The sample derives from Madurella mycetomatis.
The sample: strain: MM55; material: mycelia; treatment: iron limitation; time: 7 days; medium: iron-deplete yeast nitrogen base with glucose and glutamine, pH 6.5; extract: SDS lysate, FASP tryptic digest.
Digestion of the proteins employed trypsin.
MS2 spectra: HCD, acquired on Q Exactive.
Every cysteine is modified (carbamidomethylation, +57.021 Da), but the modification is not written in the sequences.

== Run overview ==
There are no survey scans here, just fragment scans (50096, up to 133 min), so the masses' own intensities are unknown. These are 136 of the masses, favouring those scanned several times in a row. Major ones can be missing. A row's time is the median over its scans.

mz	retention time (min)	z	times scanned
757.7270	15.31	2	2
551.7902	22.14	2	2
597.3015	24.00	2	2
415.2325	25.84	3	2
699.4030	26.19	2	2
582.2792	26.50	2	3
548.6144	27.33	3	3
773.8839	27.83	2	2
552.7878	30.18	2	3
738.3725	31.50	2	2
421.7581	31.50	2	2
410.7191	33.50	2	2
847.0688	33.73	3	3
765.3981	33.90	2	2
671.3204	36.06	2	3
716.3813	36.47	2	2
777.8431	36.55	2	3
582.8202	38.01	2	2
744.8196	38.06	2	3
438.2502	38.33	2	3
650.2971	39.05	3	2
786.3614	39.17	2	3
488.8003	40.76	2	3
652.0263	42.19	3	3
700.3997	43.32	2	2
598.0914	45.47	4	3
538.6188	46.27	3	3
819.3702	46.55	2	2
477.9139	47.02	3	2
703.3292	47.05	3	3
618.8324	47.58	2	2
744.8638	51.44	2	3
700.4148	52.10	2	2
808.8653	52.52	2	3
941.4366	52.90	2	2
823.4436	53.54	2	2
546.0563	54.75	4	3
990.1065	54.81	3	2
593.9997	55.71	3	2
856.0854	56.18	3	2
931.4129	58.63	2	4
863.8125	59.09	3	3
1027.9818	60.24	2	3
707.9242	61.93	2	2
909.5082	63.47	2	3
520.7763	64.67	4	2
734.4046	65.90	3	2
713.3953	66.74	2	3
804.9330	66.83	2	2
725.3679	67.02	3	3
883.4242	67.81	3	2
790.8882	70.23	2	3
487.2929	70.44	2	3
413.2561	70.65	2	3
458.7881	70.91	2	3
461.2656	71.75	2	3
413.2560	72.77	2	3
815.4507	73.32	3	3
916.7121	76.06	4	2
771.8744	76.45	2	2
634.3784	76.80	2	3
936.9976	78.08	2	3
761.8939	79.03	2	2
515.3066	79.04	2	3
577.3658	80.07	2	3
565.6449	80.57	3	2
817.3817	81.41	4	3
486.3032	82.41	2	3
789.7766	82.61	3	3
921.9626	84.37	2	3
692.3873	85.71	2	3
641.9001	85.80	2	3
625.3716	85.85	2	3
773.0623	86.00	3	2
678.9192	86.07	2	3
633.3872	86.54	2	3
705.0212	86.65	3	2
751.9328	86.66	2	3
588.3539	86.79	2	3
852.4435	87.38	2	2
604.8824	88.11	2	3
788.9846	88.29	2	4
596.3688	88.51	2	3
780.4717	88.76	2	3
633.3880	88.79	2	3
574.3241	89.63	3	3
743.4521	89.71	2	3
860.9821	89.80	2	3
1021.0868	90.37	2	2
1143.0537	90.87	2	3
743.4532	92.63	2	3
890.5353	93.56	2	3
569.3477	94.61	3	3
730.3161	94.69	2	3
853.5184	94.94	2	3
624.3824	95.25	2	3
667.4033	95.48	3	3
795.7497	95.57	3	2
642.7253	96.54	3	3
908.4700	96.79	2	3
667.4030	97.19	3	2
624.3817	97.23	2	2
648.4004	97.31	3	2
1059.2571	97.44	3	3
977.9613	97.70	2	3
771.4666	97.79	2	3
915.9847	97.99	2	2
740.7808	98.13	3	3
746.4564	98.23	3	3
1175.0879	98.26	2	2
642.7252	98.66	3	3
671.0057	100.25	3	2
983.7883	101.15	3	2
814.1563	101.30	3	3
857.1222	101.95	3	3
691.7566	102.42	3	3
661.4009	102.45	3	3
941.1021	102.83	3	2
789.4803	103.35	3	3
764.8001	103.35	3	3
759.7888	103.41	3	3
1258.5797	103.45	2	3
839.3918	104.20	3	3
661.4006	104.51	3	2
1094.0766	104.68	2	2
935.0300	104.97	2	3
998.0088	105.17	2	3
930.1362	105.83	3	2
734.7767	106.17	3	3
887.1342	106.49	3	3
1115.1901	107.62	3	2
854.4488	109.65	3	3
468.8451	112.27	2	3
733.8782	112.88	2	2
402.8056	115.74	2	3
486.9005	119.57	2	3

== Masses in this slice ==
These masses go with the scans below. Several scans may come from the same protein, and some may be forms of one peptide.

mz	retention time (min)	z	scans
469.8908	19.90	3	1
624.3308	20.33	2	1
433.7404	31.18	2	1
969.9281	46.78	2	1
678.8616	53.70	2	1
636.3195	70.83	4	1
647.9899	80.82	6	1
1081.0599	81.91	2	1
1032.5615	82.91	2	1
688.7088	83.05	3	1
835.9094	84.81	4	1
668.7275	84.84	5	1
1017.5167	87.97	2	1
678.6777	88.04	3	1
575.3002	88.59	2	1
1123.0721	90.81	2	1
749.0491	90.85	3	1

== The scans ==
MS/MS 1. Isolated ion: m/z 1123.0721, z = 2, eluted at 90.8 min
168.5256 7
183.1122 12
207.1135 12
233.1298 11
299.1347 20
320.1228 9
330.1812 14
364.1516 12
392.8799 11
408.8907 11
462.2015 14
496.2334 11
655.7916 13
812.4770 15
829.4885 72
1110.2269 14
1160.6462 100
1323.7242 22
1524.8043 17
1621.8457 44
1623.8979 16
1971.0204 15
Leading candidate: LSFEFPSNYPYAPPTVLFR, fairly high, 90%
Protein: Ubiquitin-conjugating enzyme E2 2 (MMYC01_200234, A0A175WIK7)
Explained peaks: 183.1122 -> b2-H2O, 299.1347 -> int. PSN, 330.1812 -> b3-H2O, 364.1516 -> int. SFE, 462.2015 -> int. PSNY, 812.4770 -> y7-NH3, 829.4885 -> y7, 1160.6462 -> y10, 1323.7242 -> y11, 1524.8043 -> y13, 1621.8457 -> y14

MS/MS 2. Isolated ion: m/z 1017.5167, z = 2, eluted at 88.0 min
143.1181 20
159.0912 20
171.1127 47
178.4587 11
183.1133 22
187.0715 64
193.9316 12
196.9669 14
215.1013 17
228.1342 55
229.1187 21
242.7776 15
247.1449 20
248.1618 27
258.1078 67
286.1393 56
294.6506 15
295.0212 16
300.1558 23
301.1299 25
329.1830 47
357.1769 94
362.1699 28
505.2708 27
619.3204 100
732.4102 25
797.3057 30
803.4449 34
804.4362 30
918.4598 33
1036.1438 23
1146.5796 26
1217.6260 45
Leading candidate: VAGEVFDVADLDAIGGWATK, high, 99%
Protein: Oxidoreductase DltE (MMYC01_208443, A0A175VZB4)
Explained peaks: 143.1181 -> a2, 159.0912 -> Imm-W, 171.1127 -> b2, 187.0715 -> int. GE, 215.1013 -> int. DV, 228.1342 -> b3, 229.1187 -> int. EV, 247.1449 -> int. VF, 248.1618 -> y2, 258.1078 -> int. AGE, 286.1393 -> int. GEV, 300.1558 -> int. ADL, 301.1299 -> int. GGW, 329.1830 -> a4, 357.1769 -> b4, 362.1699 -> int. VFD, 505.2708 -> y4, 619.3204 -> y6, 732.4102 -> y7, 803.4449 -> y8, 918.4598 -> y9, 1146.5796 -> y11, 1217.6260 -> y12

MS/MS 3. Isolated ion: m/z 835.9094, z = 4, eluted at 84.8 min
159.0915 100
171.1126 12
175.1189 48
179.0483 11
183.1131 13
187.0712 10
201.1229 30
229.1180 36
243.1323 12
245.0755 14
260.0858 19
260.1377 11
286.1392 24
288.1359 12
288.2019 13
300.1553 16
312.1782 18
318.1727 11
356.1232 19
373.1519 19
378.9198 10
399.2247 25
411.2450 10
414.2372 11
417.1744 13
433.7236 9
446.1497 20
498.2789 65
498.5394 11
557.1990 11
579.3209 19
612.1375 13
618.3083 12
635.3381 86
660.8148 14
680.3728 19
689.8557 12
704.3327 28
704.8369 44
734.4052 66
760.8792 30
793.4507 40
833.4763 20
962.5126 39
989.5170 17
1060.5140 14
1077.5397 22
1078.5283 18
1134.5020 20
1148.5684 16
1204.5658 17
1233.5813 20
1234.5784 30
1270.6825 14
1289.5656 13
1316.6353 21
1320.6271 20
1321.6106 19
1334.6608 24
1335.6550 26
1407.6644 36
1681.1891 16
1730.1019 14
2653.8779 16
Leading candidate: LGIDLDKYADETWADLLSGDADEVVHSVHR picked at isotope +1, high, 99%
Protein: Oxidoreductase DltE (MMYC01_208443, A0A175VZB4)
Explained peaks: 159.0915 -> Imm-W, 171.1126 -> b2, 175.1189 -> y1, 183.1131 -> int. LS-H2O, 187.0712 -> int. AD, 201.1229 -> int. LS, 229.1180 -> int. ID, 245.0755 -> int. DE, 260.0858 -> int. SGD, 260.1377 -> int. TW-CO, 286.1392 -> int. GID, 288.1359 -> int. TW, 300.1553 -> int. ADL, 312.1782 -> y2, 318.1727 -> y5++, 373.1519 -> int. WAD, 399.2247 -> b4, 411.2450 -> y3, 417.1744 -> int. ETW, 498.2789 -> y4, 618.3083 -> y5-NH3, 635.3381 -> y5, 660.8148 -> y12++, 704.3327 -> y13++, 704.8369 -> y13++ 13C, 734.4052 -> y6, 760.8792 -> b13++, 833.4763 -> y7, 962.5126 -> y8, 989.5170 -> b9, 1060.5140 -> y9-NH3, 1077.5397 -> y9, 1148.5684 -> y10, 1233.5813 -> b11, 1234.5784 -> b11 13C, 1316.6353 -> b12-H2O, 1320.6271 -> y12, 1334.6608 -> b12, 1335.6550 -> b12 13C, 1407.6644 -> y13

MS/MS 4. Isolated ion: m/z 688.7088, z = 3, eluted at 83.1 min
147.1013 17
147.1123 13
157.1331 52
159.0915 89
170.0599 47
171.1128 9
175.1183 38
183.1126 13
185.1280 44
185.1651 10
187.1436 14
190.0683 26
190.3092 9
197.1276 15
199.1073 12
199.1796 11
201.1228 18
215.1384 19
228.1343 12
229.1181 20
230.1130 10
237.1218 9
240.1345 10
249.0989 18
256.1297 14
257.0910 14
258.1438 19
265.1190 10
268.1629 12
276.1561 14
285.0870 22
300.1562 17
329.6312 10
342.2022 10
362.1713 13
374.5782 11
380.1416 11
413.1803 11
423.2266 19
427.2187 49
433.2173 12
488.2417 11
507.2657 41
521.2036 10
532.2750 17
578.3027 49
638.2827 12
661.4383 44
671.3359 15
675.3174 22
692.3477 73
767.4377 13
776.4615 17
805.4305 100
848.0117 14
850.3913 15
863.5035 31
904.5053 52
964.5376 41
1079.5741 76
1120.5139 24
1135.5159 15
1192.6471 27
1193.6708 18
Leading candidate: ITATYPTLDALVLNAGFQR, fairly high, 90%
Protein: Oxidoreductase DltE (MMYC01_208443, A0A175VZB4)
Explained peaks: 175.1183 -> y1, 187.1436 -> a2, 197.1276 -> b2-H2O, 215.1384 -> b2, 268.1629 -> b3-H2O, 300.1562 -> int. LDA, 362.1713 -> int. TYP, 427.2187 -> int. PTLD, 433.2173 -> y3-NH3, 507.2657 -> y4, 532.2750 -> b5-H2O, 578.3027 -> y5, 675.3174 -> y6-NH3, 692.3477 -> y6, 805.4305 -> y7, 904.5053 -> y8

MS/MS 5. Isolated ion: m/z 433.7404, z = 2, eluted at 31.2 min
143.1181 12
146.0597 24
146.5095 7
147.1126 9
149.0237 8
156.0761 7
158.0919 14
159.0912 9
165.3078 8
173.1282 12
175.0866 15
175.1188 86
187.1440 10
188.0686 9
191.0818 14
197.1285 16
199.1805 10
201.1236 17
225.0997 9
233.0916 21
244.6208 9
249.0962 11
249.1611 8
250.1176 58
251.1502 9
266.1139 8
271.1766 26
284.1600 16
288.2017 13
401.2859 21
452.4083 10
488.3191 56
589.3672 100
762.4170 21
Leading candidate: NYTSLLR, high, 99%
Protein: 54S ribosomal protein L11, mitochondrial (MMYC01_202689, A0A175WAS8)
Explained peaks: 158.0919 -> y1-NH3, 173.1282 -> int. SL-CO, 175.1188 -> y1, 201.1236 -> int. SL, 250.1176 -> a2, 271.1766 -> y2-NH3, 288.2017 -> y2, 401.2859 -> y3, 488.3191 -> y4, 589.3672 -> y5

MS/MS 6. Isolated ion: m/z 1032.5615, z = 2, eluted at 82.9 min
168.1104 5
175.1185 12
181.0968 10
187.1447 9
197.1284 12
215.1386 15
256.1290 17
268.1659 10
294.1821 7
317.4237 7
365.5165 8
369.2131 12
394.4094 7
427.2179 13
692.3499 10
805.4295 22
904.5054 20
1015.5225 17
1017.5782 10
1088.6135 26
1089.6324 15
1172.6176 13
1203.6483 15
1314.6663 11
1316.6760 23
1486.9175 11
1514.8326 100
The same neutral mass as scan 4, at another charge and at about the same time. Shared peaks include scan 4's b2, y1, y6, y7 and y8.
Leading candidate: ITATYPTLDALVLNAGFQR, high, 99%
Protein: Oxidoreductase DltE (MMYC01_208443, A0A175VZB4)
Explained peaks: 175.1185 -> y1, 187.1447 -> a2, 197.1284 -> b2-H2O, 215.1386 -> b2, 268.1659 -> b3-H2O, 369.2131 -> b4-H2O, 427.2179 -> int. PTLD, 692.3499 -> y6, 805.4295 -> y7, 904.5054 -> y8, 1017.5782 -> y9, 1088.6135 -> y10, 1203.6483 -> y11, 1514.8326 -> y14

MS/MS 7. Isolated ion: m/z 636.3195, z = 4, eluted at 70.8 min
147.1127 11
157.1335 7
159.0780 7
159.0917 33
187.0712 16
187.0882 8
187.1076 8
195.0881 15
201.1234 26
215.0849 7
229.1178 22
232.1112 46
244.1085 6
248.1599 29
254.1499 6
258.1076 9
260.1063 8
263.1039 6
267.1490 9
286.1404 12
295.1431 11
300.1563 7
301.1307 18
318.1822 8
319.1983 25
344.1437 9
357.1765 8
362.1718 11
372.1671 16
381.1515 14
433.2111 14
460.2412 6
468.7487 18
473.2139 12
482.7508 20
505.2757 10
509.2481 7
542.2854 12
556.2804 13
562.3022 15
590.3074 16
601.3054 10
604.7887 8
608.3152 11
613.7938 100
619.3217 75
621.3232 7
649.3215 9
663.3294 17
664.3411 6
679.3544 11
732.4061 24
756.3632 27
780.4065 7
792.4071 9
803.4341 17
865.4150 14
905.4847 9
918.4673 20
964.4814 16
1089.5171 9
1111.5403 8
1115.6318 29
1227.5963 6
Against scan 2, the neutral mass is about 508.23 Da heavier. Recurring here: scan 2's y2, y4, y6, y7, y8 and y9. Shifted by that mass: scan 2's b2 to 679.3544 (b7 here), b4 to 865.4150 (b9 here).
Leading candidate: HGADKVAGEVFDVADLDAIGGWATK, high, 99%
Protein: Oxidoreductase DltE (MMYC01_208443, A0A175VZB4)
Explained peaks: 147.1127 -> y1, 159.0780 -> int. AD-CO, 159.0917 -> Imm-W, 187.0712 -> int. AD, 195.0881 -> b2, 201.1234 -> int. EV-CO, 229.1178 -> int. EV, 244.1085 -> int. GW, 248.1599 -> y2, 258.1076 -> int. AGE, 263.1039 -> int. FD, 286.1404 -> int. GEV, 300.1563 -> int. ADL, 301.1307 -> int. GGW, 319.1983 -> y3, 344.1437 -> int. DLD, 357.1765 -> int. VAGE, 362.1718 -> int. VFD, 372.1671 -> int. GGWA, 381.1515 -> b4, 433.2111 -> b9++, 482.7508 -> b10++, 505.2757 -> y4, 509.2481 -> b5, 556.2804 -> b11++, 562.3022 -> y5, 590.3074 -> b6-H2O, 601.3054 -> y6-H2O, 604.7887 -> b12-H2O++, 608.3152 -> b6, 613.7938 -> b12++, 619.3217 -> y6, 663.3294 -> b13++, 679.3544 -> b7, 732.4061 -> y7, 756.3632 -> b15++, 803.4341 -> y8, 865.4150 -> b9, 918.4673 -> y9, 964.4814 -> b10, 1111.5403 -> b11

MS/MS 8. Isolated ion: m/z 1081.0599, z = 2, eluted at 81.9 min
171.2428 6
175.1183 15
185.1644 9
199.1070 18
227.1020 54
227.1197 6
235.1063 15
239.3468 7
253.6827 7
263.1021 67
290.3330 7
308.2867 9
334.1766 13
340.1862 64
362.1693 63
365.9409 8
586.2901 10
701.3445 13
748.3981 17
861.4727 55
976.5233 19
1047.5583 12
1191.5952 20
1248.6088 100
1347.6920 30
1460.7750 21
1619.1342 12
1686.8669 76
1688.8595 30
Leading candidate: not identified

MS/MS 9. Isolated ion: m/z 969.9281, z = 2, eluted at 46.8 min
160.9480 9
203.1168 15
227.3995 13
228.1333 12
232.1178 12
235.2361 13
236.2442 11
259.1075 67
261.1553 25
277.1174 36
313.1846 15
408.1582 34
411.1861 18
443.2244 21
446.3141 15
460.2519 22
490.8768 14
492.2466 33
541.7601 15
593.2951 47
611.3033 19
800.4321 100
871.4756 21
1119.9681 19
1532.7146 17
Leading candidate: [+42.0106]-SFMEDSQNSAPGSVQANK, fairly high, 90%
Protein: Ubiquitin-conjugating enzyme E2 2 (MMYC01_200234, A0A175WIK7)
Explained peaks: 228.1333 -> int. VQ, 259.1075 -> b2-H2O, 261.1553 -> y2, 277.1174 -> b2, 408.1582 -> b3, 443.2244 -> y4-NH3, 460.2519 -> y4, 800.4321 -> y8, 871.4756 -> y9

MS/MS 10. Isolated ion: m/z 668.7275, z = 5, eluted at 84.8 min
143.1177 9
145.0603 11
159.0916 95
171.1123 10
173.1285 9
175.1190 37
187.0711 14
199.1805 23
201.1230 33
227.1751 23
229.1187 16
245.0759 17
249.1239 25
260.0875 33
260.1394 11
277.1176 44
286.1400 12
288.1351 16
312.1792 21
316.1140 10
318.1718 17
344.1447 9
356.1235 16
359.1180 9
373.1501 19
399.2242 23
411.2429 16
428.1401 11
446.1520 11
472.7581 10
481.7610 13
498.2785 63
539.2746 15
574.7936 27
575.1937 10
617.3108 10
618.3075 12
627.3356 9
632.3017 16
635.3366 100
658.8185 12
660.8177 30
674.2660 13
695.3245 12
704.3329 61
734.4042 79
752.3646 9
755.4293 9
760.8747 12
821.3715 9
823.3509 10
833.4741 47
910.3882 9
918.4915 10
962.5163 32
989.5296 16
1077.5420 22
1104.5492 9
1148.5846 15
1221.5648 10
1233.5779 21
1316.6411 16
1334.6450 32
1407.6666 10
Leading candidate: LGIDLDKYADETWADLLSGDADEVVHSVHR, high, 99%
Protein: Oxidoreductase DltE (MMYC01_208443, A0A175VZB4)
Explained peaks: 143.1177 -> a2, 145.0603 -> int. SG, 159.0916 -> Imm-W, 171.1123 -> b2, 173.1285 -> int. LS-CO, 175.1190 -> y1, 187.0711 -> int. AD, 199.1805 -> int. LL-CO, 201.1230 -> int. LS, 227.1751 -> int. LL, 229.1187 -> int. ID, 245.0759 -> int. DE, 260.0875 -> int. SGD, 260.1394 -> int. TW-CO, 286.1400 -> int. GID, 288.1351 -> int. TW, 312.1792 -> y2, 316.1140 -> int. ADE, 318.1718 -> y5++, 344.1447 -> int. DLD, 359.1180 -> int. GDAD, 373.1501 -> int. WAD, 399.2242 -> b4, 411.2429 -> y3, 472.7581 -> y8-H2O++, 481.7610 -> y8++, 498.2785 -> y4, 539.2746 -> y9++, 574.7936 -> y10++, 618.3075 -> y5-NH3, 627.3356 -> b6, 632.3017 -> y11++, 635.3366 -> y5, 658.8185 -> b12-H2O++, 660.8177 -> y12++, 695.3245 -> y13-H2O++, 704.3329 -> y13++, 734.4042 -> y6, 755.4293 -> b7, 833.4741 -> y7, 918.4915 -> b8, 962.5163 -> y8, 989.5296 -> b9, 1077.5420 -> y9, 1104.5492 -> b10, 1148.5846 -> y10, 1316.6411 -> b12-H2O, 1334.6450 -> b12, 1407.6666 -> y13

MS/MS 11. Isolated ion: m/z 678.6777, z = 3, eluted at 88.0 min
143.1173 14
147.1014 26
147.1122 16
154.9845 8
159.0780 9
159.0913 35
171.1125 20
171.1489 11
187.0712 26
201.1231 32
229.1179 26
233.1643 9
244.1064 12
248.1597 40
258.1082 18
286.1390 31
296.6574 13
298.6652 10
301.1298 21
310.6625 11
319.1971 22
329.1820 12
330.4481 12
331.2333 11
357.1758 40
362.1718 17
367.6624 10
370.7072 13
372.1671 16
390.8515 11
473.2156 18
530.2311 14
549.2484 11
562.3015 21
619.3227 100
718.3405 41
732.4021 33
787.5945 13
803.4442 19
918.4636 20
The same neutral mass as scan 2, at another charge and at about the same time. Shared peaks include that scan's b2, b4, y2, y6, y7, y8 and y9.
Leading candidate: VAGEVFDVADLDAIGGWATK, high, 99%
Protein: Oxidoreductase DltE (MMYC01_208443, A0A175VZB4)
Explained peaks: 143.1173 -> a2, 147.1122 -> y1, 159.0780 -> int. GE-CO, 159.0913 -> Imm-W, 171.1125 -> b2, 187.0712 -> int. GE, 201.1231 -> int. EV-CO, 229.1179 -> int. EV, 244.1064 -> int. GW, 248.1597 -> y2, 258.1082 -> int. AGE, 286.1390 -> int. GEV, 301.1298 -> int. GGW, 319.1971 -> y3, 329.1820 -> a4, 357.1758 -> b4, 362.1718 -> int. VFD, 372.1671 -> int. GGWA, 562.3015 -> y5, 619.3227 -> y6, 718.3405 -> b7, 732.4021 -> y7, 803.4442 -> y8, 918.4636 -> y9

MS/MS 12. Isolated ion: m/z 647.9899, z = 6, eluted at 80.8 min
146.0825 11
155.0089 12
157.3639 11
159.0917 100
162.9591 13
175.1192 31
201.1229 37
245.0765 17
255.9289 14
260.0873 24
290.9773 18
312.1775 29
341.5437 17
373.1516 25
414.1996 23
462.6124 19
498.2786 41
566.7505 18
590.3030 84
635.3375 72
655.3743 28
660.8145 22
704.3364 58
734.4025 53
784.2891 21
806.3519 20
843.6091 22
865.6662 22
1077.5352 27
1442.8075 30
Leading candidate: LGQDKLGIDLDKYADETWADLLSGDADEVVHSVHR picked at isotope +2, fairly high, 90%
Protein: Oxidoreductase DltE (MMYC01_208443, A0A175VZB4)
Explained peaks: 159.0917 -> Imm-W, 175.1192 -> y1, 201.1229 -> int. LS, 245.0765 -> int. DE, 260.0873 -> int. SGD, 312.1775 -> y2, 373.1516 -> int. WAD, 414.1996 -> b4, 498.2786 -> y4, 635.3375 -> y5, 655.3743 -> b6, 660.8145 -> y12++, 704.3364 -> y13++, 734.4025 -> y6, 1077.5352 -> y9

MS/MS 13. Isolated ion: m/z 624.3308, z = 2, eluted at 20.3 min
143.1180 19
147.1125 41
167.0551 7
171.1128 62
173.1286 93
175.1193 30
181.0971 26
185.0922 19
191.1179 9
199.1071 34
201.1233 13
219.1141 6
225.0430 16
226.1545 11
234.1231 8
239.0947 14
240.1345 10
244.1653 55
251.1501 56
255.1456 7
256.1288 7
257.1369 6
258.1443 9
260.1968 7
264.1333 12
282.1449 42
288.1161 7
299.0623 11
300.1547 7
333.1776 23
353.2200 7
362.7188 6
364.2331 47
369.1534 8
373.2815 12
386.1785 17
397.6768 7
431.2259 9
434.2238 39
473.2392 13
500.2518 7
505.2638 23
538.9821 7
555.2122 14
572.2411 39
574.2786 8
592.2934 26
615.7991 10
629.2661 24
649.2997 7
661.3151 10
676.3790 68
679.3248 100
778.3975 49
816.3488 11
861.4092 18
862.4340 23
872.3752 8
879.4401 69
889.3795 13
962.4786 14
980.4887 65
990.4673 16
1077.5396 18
Leading candidate: VAPTTVSSATGEK, fairly high, 90%
Protein: 54S ribosomal protein L11, mitochondrial (MMYC01_202689, A0A175WAS8)
Explained peaks: 143.1180 -> a2, 147.1125 -> y1, 171.1128 -> b2, 258.1443 -> y2-H2O, 282.1449 -> int. PTT-H2O, 288.1161 -> int. TGE, 300.1547 -> int. PTT, 333.1776 -> y3, 434.2238 -> y4, 505.2638 -> y5, 574.2786 -> y6-H2O, 592.2934 -> y6, 661.3151 -> y7-H2O, 679.3248 -> y7, 778.3975 -> y8, 879.4401 -> y9, 962.4786 -> y10-H2O, 980.4887 -> y10, 1077.5396 -> y11

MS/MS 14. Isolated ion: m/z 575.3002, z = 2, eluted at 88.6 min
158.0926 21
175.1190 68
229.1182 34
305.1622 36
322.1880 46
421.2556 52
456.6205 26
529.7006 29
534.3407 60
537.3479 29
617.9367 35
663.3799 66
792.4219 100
Leading candidate: DKGDAELVFR, medium, 80%
Protein: Adenylate cyclase activation protein git1 (MMYC01_205041, A0A175W376), if the peptide is right
Explained peaks: 158.0926 -> y1-NH3, 175.1190 -> y1, 305.1622 -> y2-NH3, 322.1880 -> y2, 421.2556 -> y3, 534.3407 -> y4, 663.3799 -> y5

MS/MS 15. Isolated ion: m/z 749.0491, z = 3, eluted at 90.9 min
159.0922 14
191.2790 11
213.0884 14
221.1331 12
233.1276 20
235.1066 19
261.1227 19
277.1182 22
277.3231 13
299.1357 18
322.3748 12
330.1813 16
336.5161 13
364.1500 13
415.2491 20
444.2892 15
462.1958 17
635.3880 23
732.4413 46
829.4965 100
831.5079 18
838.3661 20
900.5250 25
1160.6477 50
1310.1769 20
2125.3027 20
Leading candidate: LSFEFPSNYPYAPPTVLFR, fairly high, 90%
Protein: Ubiquitin-conjugating enzyme E2 2 (MMYC01_200234, A0A175WIK7)
Explained peaks: 233.1276 -> int. YP-CO, 235.1066 -> int. SF, 261.1227 -> int. YP, 277.1182 -> int. FE, 299.1357 -> int. PSN, 330.1813 -> b3-H2O, 364.1500 -> int. SFE, 415.2491 -> y7++, 462.1958 -> int. PSNY, 635.3880 -> y5, 732.4413 -> y6, 829.4965 -> y7, 900.5250 -> y8, 1160.6477 -> y10

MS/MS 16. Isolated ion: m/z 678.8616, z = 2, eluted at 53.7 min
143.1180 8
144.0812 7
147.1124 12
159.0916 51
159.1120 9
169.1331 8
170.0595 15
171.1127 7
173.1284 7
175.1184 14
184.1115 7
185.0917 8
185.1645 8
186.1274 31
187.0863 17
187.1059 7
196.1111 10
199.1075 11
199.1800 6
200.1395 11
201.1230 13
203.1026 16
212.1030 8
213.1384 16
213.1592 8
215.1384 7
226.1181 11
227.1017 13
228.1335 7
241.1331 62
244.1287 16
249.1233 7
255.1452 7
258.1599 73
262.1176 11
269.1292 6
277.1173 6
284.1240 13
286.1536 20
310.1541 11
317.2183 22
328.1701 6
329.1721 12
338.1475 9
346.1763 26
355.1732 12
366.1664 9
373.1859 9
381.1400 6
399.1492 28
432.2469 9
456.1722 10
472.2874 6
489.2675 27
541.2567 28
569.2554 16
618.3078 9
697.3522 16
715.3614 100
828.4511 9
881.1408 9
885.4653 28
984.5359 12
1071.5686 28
Leading candidate: WVSVGLPEGDGIK, high, 99%
Protein: alcohol dehydrogenase (NADP(+)) (MMYC01_201835, A0A175WFJ7)
Explained peaks: 143.1180 -> int. GL-CO, 147.1124 -> y1, 159.0916 -> Imm-W, 159.1120 -> int. VS-CO, 171.1127 -> int. GL, 187.1059 -> int. VS, 199.1075 -> int. PE-CO, 226.1181 -> int. SVG-H2O, 227.1017 -> int. PE, 244.1287 -> int. SVG, 258.1599 -> a2, 284.1240 -> int. PEG, 286.1536 -> b2, 317.2183 -> y3, 355.1732 -> b3-H2O, 373.1859 -> b3, 399.1492 -> int. PEGD, 432.2469 -> y4, 456.1722 -> int. PEGDG, 489.2675 -> y5, 569.2554 -> int. PEGDGI, 618.3078 -> y6, 697.3522 -> y7-H2O, 715.3614 -> y7, 828.4511 -> y8, 885.4653 -> y9, 984.5359 -> y10, 1071.5686 -> y11

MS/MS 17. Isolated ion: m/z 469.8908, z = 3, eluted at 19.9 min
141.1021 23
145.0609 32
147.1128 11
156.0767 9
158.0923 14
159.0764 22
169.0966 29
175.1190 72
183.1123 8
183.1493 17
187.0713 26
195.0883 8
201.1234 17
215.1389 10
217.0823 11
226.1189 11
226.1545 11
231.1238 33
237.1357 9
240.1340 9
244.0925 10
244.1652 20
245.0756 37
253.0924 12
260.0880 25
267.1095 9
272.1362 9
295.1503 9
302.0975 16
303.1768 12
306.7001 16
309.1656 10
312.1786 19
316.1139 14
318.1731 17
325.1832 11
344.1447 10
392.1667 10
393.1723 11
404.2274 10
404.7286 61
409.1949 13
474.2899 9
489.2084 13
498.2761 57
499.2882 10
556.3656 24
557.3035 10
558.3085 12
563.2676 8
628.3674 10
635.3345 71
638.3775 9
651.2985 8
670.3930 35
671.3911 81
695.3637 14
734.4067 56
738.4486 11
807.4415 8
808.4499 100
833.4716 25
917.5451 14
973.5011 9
Relative to scan 10, this peptide measures about 1931.95 Da lighter. Recurring here: that scan's y1, y2, y4, y5, y5++, y6 and y7.
Leading candidate: SGDADEVVHSVHR, high, 99%
Protein: Oxidoreductase DltE (MMYC01_208443, A0A175VZB4)
Explained peaks: 145.0609 -> b2, 158.0923 -> y1-NH3, 175.1190 -> y1, 244.0925 -> int. GDA, 260.0880 -> b3, 295.1503 -> y2-NH3, 302.0975 -> int. DAD, 309.1656 -> y5-H2O++, 312.1786 -> y2, 316.1139 -> int. ADE, 318.1731 -> y5++, 344.1447 -> int. DEV, 498.2761 -> y4, 635.3345 -> y5, 734.4067 -> y6, 833.4716 -> y7

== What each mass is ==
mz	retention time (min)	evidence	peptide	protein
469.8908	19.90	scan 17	SGDADEVVHSVHR	Oxidoreductase DltE (A0A175VZB4)
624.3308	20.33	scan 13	VAPTTVSSATGEK	54S ribosomal protein L11, mitochondrial (A0A175WAS8)
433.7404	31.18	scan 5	NYTSLLR	54S ribosomal protein L11, mitochondrial (A0A175WAS8)
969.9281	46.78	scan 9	[+42.0106]-SFMEDSQNSAPGSVQANK	Ubiquitin-conjugating enzyme E2 2 (A0A175WIK7)
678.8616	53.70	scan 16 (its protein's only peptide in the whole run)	WVSVGLPEGDGIK	alcohol dehydrogenase (NADP(+)) (A0A175WFJ7) (rests on one peptide)
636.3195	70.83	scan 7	HGADKVAGEVFDVADLDAIGGWATK	Oxidoreductase DltE (A0A175VZB4)
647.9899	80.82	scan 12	LGQDKLGIDLDKYADETWADLLSGDADEVVHSVHR picked at isotope +2	Oxidoreductase DltE (A0A175VZB4)
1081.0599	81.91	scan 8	unlabelled	-
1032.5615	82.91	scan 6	ITATYPTLDALVLNAGFQR	Oxidoreductase DltE (A0A175VZB4)
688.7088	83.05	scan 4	ITATYPTLDALVLNAGFQR	Oxidoreductase DltE (A0A175VZB4)
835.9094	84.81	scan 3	LGIDLDKYADETWADLLSGDADEVVHSVHR picked at isotope +1	Oxidoreductase DltE (A0A175VZB4)
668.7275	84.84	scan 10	LGIDLDKYADETWADLLSGDADEVVHSVHR	Oxidoreductase DltE (A0A175VZB4)
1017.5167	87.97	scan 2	VAGEVFDVADLDAIGGWATK	Oxidoreductase DltE (A0A175VZB4)
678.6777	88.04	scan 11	VAGEVFDVADLDAIGGWATK	Oxidoreductase DltE (A0A175VZB4)
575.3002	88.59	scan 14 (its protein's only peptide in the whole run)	DKGDAELVFR (uncertain)	Adenylate cyclase activation protein git1 (A0A175W376), if the peptide is right (rests on one peptide)
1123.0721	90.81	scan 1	LSFEFPSNYPYAPPTVLFR	Ubiquitin-conjugating enzyme E2 2 (A0A175WIK7)
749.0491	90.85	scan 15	LSFEFPSNYPYAPPTVLFR	Ubiquitin-conjugating enzyme E2 2 (A0A175WIK7)

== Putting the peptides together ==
- Scans 1, 9 and 15: 2 peptides of Ubiquitin-conjugating enzyme E2 2 (MMYC01_200234, A0A175WIK7). These scans cover residues 2-19 and 84-102 of its 180 residues.
- Scans 2, 3, 4, 6, 7, 10, 11, 12 and 17: 6 peptides of Oxidoreductase DltE (MMYC01_208443, A0A175VZB4). These scans cover residues 49-92 and 213-247 of its 275 residues.
- Scans 5 and 13: 2 peptides of 54S ribosomal protein L11, mitochondrial (MMYC01_202689, A0A175WAS8). These scans cover residues 84-90 and 142-154 of its 328 residues.